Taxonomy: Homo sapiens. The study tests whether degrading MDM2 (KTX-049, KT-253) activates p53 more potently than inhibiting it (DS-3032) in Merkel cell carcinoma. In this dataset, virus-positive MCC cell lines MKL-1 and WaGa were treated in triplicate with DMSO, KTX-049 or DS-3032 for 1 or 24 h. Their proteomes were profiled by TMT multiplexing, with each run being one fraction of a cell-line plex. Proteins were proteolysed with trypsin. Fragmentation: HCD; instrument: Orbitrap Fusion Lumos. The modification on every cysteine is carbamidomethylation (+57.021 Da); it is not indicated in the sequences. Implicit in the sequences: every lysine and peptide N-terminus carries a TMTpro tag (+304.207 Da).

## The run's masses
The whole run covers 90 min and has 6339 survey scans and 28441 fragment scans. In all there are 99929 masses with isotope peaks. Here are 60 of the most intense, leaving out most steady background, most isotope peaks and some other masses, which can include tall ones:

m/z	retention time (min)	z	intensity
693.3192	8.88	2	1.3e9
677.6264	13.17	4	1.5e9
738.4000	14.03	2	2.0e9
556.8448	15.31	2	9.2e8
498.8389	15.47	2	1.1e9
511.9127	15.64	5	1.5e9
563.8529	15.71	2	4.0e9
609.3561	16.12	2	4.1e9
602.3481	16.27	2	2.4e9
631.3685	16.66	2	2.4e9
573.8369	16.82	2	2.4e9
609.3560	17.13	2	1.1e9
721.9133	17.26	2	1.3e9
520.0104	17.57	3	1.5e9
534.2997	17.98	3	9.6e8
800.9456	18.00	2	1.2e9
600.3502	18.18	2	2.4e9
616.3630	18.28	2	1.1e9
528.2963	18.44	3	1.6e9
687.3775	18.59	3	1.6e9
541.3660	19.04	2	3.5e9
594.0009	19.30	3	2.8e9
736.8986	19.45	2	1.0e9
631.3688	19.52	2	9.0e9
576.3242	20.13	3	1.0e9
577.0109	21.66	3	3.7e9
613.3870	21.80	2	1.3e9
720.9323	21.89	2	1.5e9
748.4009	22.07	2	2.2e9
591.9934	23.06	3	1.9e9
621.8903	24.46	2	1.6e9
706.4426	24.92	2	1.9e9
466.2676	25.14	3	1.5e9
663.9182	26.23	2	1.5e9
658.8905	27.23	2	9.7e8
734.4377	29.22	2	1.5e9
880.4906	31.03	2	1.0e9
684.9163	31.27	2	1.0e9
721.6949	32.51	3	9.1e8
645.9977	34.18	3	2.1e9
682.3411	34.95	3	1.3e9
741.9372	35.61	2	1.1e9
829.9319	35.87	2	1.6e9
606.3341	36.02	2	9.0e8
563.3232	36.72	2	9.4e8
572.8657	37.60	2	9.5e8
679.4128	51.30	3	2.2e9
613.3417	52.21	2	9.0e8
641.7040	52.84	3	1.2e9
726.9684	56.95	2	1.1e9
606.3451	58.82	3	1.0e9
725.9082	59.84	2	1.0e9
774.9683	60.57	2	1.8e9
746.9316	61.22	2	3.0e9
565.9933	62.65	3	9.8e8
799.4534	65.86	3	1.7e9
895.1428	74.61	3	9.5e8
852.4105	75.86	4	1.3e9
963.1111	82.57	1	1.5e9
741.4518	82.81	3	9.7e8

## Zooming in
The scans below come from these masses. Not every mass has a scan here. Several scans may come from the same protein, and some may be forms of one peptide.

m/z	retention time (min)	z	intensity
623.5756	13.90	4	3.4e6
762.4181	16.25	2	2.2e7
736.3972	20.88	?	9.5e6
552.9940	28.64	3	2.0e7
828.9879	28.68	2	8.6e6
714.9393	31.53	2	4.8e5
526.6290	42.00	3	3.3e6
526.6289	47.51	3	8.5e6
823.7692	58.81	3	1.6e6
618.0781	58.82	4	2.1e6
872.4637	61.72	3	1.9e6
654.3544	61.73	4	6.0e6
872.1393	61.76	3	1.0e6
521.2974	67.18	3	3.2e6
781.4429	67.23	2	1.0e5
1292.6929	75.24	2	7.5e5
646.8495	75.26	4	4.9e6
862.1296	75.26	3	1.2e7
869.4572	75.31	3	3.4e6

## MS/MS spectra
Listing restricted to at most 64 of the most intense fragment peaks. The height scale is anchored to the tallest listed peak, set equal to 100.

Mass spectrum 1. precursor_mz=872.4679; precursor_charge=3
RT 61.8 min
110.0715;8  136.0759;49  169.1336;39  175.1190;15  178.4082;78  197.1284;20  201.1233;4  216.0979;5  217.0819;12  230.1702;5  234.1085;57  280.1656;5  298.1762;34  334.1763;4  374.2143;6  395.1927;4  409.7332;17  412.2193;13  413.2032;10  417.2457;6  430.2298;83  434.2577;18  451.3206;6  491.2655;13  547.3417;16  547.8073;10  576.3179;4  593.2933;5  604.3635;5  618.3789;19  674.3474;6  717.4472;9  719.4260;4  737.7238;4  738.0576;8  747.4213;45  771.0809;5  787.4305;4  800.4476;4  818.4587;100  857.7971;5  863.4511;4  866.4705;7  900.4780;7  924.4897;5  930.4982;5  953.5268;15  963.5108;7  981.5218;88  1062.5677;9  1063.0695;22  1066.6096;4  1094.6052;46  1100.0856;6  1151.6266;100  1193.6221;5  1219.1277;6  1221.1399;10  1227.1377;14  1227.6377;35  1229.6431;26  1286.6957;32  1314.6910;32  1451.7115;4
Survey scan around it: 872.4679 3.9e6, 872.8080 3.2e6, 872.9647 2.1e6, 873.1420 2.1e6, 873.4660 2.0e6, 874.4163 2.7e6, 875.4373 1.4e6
Identified fragments: 175.12 y1; 417.25 y3; 604.36 b3; 717.45 b4; 866.47 prec-H2O+++; 900.48 y8; 930.50 b15++; 1063.07 y19++; 1100.09 b18++; 1221.14 b20++; 1451.71 y13-NH3
Proposed sequence: ADLLLSTQ[Deamidated]PGREEGSPLELER
Est. probability: 0.30
Source protein: Amino acid transporter heavy chain SLC3A2 (SLC3A2, P08195), if the peptide is right

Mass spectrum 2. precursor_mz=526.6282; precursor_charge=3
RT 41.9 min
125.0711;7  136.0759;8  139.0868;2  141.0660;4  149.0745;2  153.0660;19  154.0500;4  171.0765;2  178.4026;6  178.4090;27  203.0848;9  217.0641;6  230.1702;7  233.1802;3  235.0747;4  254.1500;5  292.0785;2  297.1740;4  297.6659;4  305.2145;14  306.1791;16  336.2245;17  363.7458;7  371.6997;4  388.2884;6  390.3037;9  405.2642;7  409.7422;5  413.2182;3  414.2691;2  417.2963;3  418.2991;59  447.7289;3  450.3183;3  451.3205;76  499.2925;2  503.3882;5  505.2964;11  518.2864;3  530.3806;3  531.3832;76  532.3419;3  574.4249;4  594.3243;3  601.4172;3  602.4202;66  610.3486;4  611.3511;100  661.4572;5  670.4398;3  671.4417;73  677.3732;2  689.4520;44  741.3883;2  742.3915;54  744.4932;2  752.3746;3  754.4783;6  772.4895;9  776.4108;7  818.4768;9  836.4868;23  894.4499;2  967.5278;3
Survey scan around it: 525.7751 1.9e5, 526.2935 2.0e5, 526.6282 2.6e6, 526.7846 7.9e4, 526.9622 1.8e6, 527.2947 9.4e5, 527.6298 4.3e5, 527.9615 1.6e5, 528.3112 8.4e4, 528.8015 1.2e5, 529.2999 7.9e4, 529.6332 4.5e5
Identified fragments: 217.06 internal SM[Oxidation]-H2O; 235.07 internal SM[Oxidation]; 292.08 internal MC; 297.67 y2-NH3++; 305.21 tag ion; 306.18 y2++; 371.70 y3++; 390.30 a1; 418.30 b1; 451.32 y1; 503.39 a2; 505.30 prec-CH4SO+++; 531.38 b2; 574.42 a3; 594.32 y2-NH3; 602.42 b3; 611.35 y2; 661.46 a4; 671.44 b4-H2O; 689.45 b4; 742.39 y3; 772.49 b5-CH4SO; 818.48 b5-H2O; 836.49 b5; 967.53 b6
Proposed sequence: LLASM[Oxidation]MCK
Est. probability: 0.99
Source protein: Phosphoribosyl pyrophosphate synthase-associated protein 2 (PRPSAP2, O60256)

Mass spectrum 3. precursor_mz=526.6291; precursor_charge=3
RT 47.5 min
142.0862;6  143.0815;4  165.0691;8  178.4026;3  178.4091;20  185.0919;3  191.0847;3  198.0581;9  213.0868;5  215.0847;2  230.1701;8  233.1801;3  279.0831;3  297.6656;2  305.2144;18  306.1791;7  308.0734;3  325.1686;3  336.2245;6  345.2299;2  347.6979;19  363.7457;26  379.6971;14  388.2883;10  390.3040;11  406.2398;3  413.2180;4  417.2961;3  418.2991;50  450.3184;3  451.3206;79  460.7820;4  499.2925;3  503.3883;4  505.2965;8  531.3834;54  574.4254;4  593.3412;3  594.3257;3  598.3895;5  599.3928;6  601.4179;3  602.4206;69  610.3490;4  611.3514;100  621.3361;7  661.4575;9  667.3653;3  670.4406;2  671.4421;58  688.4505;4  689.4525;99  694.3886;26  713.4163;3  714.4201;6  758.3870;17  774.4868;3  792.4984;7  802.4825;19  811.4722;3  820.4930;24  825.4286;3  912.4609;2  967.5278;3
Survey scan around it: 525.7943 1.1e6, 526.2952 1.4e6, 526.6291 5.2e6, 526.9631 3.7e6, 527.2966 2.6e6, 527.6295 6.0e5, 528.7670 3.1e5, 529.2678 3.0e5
Same precursor as scan 2, but 6 min later. A modification may sit on another residue here, which would move the fragments between the two sites. Shared peaks include scan 2's b1, b2, b3, b4, b6, y1, y2 and y2++.
Identified fragments: 279.08 internal MM[Oxidation]; 297.67 y2-NH3++; 305.21 tag ion; 306.18 y2++; 308.07 internal M[Oxidation]C; 347.70 y3-CH4SO++; 379.70 y3++; 390.30 a1; 418.30 b1; 451.32 y1; 503.39 a2; 505.30 prec-CH4SO+++; 531.38 b2; 574.43 a3; 593.34 y2-H2O; 594.33 y2-NH3; 602.42 b3; 611.35 y2; 661.46 a4; 671.44 b4-H2O; 689.45 b4; 694.39 y3-CH4SO; 758.39 y3; 792.50 a5; 802.48 b5-H2O; 820.49 b5; 825.43 y4-CH4SO; 912.46 y5-CH4SO; 967.53 b6
Proposed sequence: LLASMM[Oxidation]CK
Est. probability: 0.99
Source protein: Phosphoribosyl pyrophosphate synthase-associated protein 2 (PRPSAP2, O60256)

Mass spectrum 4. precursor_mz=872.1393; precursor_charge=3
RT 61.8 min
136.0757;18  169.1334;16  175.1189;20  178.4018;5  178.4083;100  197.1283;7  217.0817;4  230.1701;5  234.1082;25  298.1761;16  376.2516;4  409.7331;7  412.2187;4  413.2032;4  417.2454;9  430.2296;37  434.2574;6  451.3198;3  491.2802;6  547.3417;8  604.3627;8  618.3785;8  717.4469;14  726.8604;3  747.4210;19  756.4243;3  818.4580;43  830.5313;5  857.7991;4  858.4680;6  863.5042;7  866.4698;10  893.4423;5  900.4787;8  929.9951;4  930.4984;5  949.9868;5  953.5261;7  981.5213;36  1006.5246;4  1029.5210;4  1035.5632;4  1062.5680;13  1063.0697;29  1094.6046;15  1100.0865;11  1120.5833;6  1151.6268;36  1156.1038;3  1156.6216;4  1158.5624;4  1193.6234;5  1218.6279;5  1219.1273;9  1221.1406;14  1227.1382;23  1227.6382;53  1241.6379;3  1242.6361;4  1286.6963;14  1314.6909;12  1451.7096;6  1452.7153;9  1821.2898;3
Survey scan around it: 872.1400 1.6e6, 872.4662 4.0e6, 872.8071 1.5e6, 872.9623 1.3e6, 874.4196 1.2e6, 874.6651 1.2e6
Identified fragments: 175.12 y1; 376.25 b1; 417.25 y3; 491.28 b2; 604.36 b3; 717.45 b4; 756.42 y6; 830.53 b5; 866.47 prec-NH3+++; 900.48 y8; 930.00 b15++; 930.50 b15++ M+1; 1029.52 y9; 1062.57 y19++; 1063.07 y19++ M+1; 1158.56 y10; 1451.71 y13-NH3; 1452.72 y13-NH3 M+1
Proposed sequence: ADLLLSTQPGREEGSPLELER
Est. probability: 0.99
Source protein: Amino acid transporter heavy chain SLC3A2 (SLC3A2, P08195)

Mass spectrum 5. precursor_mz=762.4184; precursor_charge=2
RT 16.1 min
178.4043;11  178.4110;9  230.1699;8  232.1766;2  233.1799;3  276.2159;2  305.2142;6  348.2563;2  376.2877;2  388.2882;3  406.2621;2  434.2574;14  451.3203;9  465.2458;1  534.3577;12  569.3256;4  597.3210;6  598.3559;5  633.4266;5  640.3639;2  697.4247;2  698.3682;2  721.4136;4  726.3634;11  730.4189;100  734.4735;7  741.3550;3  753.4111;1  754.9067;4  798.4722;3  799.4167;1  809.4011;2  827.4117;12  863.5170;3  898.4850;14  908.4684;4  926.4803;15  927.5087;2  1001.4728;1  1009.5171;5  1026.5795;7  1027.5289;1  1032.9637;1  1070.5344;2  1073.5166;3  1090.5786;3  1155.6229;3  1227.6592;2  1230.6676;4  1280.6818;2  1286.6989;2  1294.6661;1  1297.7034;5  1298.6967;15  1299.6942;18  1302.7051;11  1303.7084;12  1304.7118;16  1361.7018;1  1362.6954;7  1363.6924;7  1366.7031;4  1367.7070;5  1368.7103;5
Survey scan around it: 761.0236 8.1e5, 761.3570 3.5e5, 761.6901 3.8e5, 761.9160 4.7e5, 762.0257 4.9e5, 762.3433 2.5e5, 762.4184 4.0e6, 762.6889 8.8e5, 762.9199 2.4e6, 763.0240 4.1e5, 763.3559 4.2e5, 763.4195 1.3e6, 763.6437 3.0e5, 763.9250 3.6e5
Identified fragments: 305.21 tag ion; 406.26 a1; 434.26 b1; 451.32 y1; 534.36 y2-CH4SO; 569.33 a2; 597.32 b2; 598.36 y2; 633.43 y3-CH4SO; 697.42 y3; 698.37 a3; 726.36 b3; 730.42 prec-CH4SO++; 734.47 y4-CH4SO; 753.41 prec-H2O++; 798.47 y4; 799.42 a4; 809.40 b4-H2O; 827.41 b4; 863.52 y5-CH4SO; 898.49 a5; 908.47 b5-H2O; 926.48 b5; 927.51 y5; 1009.52 b6-CH4SO; 1026.58 y6-CH4SO; 1073.52 b6; 1090.58 y6
Proposed sequence: EYETVM[Oxidation]K
Est. probability: 0.99
Source protein: Cleavage stimulation factor subunit 3 (CSTF3, Q12996)

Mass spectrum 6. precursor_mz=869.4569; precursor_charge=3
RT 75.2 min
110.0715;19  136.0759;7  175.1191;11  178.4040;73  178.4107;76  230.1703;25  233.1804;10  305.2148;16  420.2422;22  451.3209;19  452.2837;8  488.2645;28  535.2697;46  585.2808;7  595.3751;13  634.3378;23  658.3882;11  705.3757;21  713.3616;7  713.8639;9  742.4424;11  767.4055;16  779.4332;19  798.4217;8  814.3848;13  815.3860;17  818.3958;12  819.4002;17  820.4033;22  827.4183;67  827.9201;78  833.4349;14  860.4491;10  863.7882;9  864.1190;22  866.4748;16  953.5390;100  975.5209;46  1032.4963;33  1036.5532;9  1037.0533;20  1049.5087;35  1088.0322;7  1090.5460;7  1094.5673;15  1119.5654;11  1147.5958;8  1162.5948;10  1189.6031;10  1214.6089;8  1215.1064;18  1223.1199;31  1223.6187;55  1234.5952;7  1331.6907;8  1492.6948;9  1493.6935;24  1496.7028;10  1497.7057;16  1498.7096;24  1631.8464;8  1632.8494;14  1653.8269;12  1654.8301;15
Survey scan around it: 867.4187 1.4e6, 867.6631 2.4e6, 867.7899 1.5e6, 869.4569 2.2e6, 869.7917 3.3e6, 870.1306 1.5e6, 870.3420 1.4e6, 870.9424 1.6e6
Identified fragments: 305.21 tag ion; 420.24 b1; 451.32 y1; 535.27 b2; 595.38 y3; 634.34 b3; 705.38 b4; 742.44 y4; 779.43 y11++; 833.43 b5; 863.79 prec-NH3+++; 864.12 prec-NH3+++ M+1; 953.54 y6; 1036.55 y16++; 1037.05 y16++ M+1; 1049.51 b7; 1090.55 y7; 1162.59 b8; 1331.69 y9; 1653.83 b12; 1654.83 b12 M+1
Proposed sequence: DDVAQTDLLQIDPNFGSK with a sodium ion in place of a proton (+21.982 Da); the site is not settled
Est. probability: 0.90
Source protein: Amino acid transporter heavy chain SLC3A2 (SLC3A2, P08195)

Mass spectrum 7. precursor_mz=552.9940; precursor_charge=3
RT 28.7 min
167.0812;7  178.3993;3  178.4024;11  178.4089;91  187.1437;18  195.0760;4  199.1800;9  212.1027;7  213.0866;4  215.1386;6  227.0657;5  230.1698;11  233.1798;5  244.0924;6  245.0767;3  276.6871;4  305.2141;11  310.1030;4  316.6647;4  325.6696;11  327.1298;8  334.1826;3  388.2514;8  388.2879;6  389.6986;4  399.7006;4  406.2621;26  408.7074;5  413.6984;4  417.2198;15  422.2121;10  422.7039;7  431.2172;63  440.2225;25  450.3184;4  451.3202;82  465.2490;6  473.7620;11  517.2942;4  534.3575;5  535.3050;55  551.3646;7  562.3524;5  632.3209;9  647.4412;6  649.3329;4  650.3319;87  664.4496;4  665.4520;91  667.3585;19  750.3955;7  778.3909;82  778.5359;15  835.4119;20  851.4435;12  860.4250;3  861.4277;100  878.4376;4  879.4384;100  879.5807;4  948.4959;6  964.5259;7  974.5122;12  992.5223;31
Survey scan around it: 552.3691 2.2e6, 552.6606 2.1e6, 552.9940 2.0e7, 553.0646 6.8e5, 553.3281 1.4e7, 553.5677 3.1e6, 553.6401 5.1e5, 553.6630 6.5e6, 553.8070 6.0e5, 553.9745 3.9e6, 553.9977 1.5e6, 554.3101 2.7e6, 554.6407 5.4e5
Identified fragments: 187.14 internal TL-CO; 215.14 internal TL; 227.07 internal ED-H2O; 244.09 internal DQ; 245.08 internal ED; 276.69 y2++; 305.21 tag ion; 406.26 b1; 451.32 y1; 517.29 b2-H2O; 534.36 y2-H2O; 535.31 b2; 632.32 b3-H2O; 647.44 y3-H2O; 650.33 b3; 665.45 y3; 750.40 a4; 778.39 b4; 778.54 y4; 851.44 a5; 861.43 b5-H2O; 879.44 b5; 879.58 y5; 964.53 a6; 974.51 b6-H2O; 992.52 b6
Proposed sequence: TEDQTLITK
Est. probability: 0.99
Source protein: Cleavage stimulation factor subunit 3 (CSTF3, Q12996)

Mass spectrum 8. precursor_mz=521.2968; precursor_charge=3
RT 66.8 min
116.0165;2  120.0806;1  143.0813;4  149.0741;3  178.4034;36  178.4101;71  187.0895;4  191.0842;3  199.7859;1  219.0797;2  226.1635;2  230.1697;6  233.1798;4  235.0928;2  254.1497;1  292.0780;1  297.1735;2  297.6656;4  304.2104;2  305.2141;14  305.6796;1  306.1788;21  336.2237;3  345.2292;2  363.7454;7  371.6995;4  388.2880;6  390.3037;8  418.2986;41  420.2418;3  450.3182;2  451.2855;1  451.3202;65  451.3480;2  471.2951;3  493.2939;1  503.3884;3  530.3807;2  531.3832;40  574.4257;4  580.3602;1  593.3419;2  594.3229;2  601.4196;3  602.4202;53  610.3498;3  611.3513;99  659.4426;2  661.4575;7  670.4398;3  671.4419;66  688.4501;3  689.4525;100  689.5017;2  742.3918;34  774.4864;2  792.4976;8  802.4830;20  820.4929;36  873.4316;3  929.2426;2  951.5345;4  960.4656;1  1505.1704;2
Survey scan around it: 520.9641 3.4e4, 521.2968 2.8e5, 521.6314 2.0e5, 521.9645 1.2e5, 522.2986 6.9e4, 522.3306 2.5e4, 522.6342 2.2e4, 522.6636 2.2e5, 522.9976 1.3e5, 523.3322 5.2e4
Against scan 2, this peptide measures about 15.99 Da lighter. Recurring here: that scan's b2, b3, b4, y1, y2, y2++, y3 and y3++. Moved by the same mass: that scan's b5 to 820.49, b6 to 951.53.
Identified fragments: 191.08 internal SM-CO; 219.08 internal SM; 226.16 y1++; 292.08 internal MC; 297.67 y2-NH3++; 305.21 tag ion; 306.18 y2++; 371.70 y3++; 390.30 a1; 418.30 b1; 451.32 y1; 503.39 a2; 531.38 b2; 574.43 a3; 593.34 y2-H2O; 594.32 y2-NH3; 602.42 b3; 611.35 y2; 661.46 a4; 671.44 b4-H2O; 689.45 b4; 742.39 y3; 792.50 a5; 802.48 b5-H2O; 820.49 b5; 873.43 y4; 951.53 b6; 960.47 y5
Proposed sequence: LLASMMCK
Est. probability: 0.99
Source protein: Phosphoribosyl pyrophosphate synthase-associated protein 2 (PRPSAP2, O60256)

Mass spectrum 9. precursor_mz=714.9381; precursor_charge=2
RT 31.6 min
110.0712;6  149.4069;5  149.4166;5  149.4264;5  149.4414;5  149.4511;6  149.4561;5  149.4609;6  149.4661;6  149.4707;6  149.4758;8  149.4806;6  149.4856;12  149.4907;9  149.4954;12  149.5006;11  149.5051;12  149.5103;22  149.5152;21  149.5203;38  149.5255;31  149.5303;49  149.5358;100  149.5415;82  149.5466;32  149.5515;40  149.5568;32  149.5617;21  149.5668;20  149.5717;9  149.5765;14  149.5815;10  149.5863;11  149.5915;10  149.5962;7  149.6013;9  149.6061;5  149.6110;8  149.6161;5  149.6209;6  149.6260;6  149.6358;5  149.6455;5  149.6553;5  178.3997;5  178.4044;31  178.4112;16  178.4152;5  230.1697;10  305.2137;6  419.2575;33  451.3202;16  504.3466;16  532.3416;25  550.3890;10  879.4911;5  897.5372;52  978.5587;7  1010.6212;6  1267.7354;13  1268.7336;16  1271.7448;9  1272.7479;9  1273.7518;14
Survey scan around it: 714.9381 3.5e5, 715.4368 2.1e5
Identified fragments: 305.21 tag ion; 419.26 b1; 451.32 y1; 504.35 a2; 532.34 b2; 550.39 y2; 879.49 b5; 897.54 y5; 978.56 b6; 1010.62 y6
Proposed sequence: NIPSYVK
Est. probability: 0.50
Source protein: Alpha-1,6-mannosylglycoprotein 6-beta-N-acetylglucosaminyltransferase A (MGAT5, Q09328), if the peptide is right

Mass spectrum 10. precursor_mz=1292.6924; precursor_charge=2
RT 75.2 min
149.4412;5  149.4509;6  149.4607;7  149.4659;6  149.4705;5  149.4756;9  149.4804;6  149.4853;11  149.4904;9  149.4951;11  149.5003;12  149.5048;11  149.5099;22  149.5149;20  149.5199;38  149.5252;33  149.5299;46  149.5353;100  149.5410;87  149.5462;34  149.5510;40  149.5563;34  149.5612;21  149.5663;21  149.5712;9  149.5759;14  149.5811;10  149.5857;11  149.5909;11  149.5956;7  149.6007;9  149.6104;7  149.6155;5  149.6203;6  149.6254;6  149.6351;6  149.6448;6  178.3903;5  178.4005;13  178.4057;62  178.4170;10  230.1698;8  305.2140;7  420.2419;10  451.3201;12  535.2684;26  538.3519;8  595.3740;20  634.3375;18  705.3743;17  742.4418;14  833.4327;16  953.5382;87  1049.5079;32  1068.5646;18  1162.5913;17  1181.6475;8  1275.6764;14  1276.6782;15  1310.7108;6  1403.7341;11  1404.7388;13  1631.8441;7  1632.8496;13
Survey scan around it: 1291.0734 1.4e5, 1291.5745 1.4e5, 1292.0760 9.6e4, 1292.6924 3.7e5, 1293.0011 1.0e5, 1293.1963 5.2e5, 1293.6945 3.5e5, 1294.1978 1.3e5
Against scan 6, this peptide measures about 21.98 Da lighter. The peaks in common include that scan's b4, b5, b7, b8, y1, y3, y4 and y6. Moved by the same mass: that scan's b12 to 1631.84, y7 to 1068.56.
Identified fragments: 305.21 tag ion; 420.24 b1; 451.32 y1; 535.27 b2; 538.35 y2; 595.37 y3; 634.34 b3; 705.37 b4; 742.44 y4; 833.43 b5; 953.54 y6; 1049.51 b7; 1068.56 y7; 1162.59 b8; 1181.65 y8; 1275.68 b9; 1276.68 b9 M+1; 1403.73 b10; 1404.74 b10 M+1; 1631.84 b12; 1632.85 b12 M+1
Proposed sequence: DDVAQTDLLQIDPNFGSK
Est. probability: 0.99
Source protein: Amino acid transporter heavy chain SLC3A2 (SLC3A2, P08195)

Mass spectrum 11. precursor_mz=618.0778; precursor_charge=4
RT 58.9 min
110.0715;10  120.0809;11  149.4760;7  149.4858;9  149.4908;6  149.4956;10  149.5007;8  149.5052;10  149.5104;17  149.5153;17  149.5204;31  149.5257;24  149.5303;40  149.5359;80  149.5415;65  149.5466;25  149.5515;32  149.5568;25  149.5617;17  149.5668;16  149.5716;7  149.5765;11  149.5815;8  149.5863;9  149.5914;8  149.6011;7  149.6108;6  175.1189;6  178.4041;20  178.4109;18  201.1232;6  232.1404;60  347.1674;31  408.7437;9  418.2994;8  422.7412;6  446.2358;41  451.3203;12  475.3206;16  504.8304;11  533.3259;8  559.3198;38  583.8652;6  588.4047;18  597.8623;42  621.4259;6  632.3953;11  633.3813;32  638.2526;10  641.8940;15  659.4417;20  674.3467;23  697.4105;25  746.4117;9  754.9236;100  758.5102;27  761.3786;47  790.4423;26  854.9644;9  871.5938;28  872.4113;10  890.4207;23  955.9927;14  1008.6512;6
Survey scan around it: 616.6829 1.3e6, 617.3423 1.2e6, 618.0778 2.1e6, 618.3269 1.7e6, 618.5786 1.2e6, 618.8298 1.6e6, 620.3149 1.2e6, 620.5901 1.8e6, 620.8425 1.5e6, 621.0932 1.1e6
Identified fragments: 110.07 H immonium; 175.12 y1; 232.14 y2; 347.17 y3; 418.30 b1; 446.24 y4; 475.32 b2; 504.83 b7++; 559.32 y5; 588.40 b3; 597.86 b9++; 633.38 b10++; 659.44 b4; 674.35 y6; 697.41 b11++; 746.41 b12-NH3++; 754.92 b12++; 758.51 b5; 761.38 y7; 790.44 b13++; 854.96 b14++; 871.59 b6; 872.41 y8-H2O; 890.42 y8; 955.99 b16++; 1008.65 b7
Proposed sequence: LGIAVIHGEAQDAESDLVDGR
Est. probability: 0.99
Source protein: Phosphoribosyl pyrophosphate synthase-associated protein 2 (PRPSAP2, O60256)

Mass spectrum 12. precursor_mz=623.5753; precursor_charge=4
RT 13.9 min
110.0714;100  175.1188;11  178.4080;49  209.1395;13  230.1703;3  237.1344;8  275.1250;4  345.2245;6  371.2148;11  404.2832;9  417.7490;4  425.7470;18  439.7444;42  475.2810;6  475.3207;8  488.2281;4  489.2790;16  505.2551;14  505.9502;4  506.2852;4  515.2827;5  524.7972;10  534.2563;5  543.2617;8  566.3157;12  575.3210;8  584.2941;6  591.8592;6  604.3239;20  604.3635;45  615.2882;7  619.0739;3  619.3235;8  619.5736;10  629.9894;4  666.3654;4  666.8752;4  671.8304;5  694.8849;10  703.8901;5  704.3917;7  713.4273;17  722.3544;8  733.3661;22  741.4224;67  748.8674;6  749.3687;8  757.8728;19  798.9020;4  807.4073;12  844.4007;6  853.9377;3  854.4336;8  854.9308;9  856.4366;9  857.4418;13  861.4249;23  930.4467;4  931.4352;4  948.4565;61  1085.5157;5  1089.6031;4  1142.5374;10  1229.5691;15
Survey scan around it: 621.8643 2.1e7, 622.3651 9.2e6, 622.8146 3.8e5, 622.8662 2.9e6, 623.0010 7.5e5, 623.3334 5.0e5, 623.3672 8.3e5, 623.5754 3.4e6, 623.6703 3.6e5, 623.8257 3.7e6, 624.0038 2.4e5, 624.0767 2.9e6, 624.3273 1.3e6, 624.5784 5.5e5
Identified fragments: 110.07 H immonium; 175.12 y1; 209.14 internal HV-CO; 237.13 internal HV; 275.13 internal HH; 345.22 y3; 371.21 b4++; 404.28 b1; 439.74 b5++; 475.32 b2; 488.23 y4-NH3; 489.28 b6++; 505.26 y4; 515.28 b12+++; 524.80 b7++; 534.26 y9-H2O++; 543.26 y9++; 566.32 b8-H2O++; 575.32 b8++; 584.29 y16+++; 604.32 y5; 604.36 b3; 615.29 y11++; 619.07 prec-H2O++++; 619.32 prec-NH3++++; 619.57 prec-NH3++++ M+1; 629.99 b15+++; 671.83 y12++; 694.88 b11-H2O++; 703.89 b11++; 704.39 b11++ M+1; 713.43 a4; 722.35 y13++; 733.37 y6; 741.42 b4; 748.87 y14-H2O++; 749.37 y14-H2O++ M+1; 757.87 y14++; 807.41 y15++; 844.40 y7-NH3; 861.42 y7; 930.45 y8-H2O; 931.44 y8-NH3; 948.46 y8; 1085.52 y9; 1142.54 y10; 1229.57 y11
Proposed sequence: VAEHHVATLSGHSQEVCGLR
Est. probability: 0.99
Source protein: Cell division cycle protein 20 homolog (CDC20, Q12834)

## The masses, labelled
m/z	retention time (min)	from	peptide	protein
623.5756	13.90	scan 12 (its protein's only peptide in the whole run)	VAEHHVATLSGHSQEVCGLR	CDC20 (rests on one peptide)
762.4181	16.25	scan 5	EYETVM[Oxidation]K	CSTF3
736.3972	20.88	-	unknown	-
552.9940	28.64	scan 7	TEDQTLITK	CSTF3
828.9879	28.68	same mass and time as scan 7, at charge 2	TEDQTLITK	CSTF3
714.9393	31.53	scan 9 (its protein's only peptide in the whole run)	NIPSYVK (only a guess)	MGAT5, if the peptide is right (rests on one peptide)
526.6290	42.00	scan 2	LLASM[Oxidation]MCK	PRPSAP2
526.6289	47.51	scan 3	LLASMM[Oxidation]CK	PRPSAP2
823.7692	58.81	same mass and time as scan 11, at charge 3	LGIAVIHGEAQDAESDLVDGR	PRPSAP2
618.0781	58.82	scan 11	LGIAVIHGEAQDAESDLVDGR	PRPSAP2
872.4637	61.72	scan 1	ADLLLSTQ[Deamidated]PGREEGSPLELER (only a guess)	SLC3A2, if the peptide is right
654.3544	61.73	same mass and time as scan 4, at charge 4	ADLLLSTQPGREEGSPLELER	SLC3A2
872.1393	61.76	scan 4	ADLLLSTQPGREEGSPLELER	SLC3A2
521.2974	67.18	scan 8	LLASMMCK	PRPSAP2
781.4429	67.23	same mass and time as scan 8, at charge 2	LLASMMCK	PRPSAP2
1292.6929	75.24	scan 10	DDVAQTDLLQIDPNFGSK	SLC3A2
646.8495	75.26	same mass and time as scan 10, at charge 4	DDVAQTDLLQIDPNFGSK	SLC3A2
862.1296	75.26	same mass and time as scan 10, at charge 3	DDVAQTDLLQIDPNFGSK	SLC3A2
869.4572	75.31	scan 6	DDVAQTDLLQIDPNFGSK and a sodium ion in place of a proton (+21.982 Da), position not fixed by the fragments	SLC3A2

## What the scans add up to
- Scans 2, 3, 8 and 11: 2 peptides of Phosphoribosyl pyrophosphate synthase-associated protein 2 (PRPSAP2, O60256). These scans cover residues 129-136 and 205-225 of its 369 residues.
- Scans 4, 6 and 10: 2 peptides of Amino acid transporter heavy chain SLC3A2 (SLC3A2, P08195). These scans cover residues 270-287 and 593-613 of its 630 residues. Scan 1 may belong here too.
- Scans 5 and 7: 2 peptides of Cleavage stimulation factor subunit 3 (CSTF3, Q12996). These scans cover residues 222-228 and 266-274 of its 717 residues.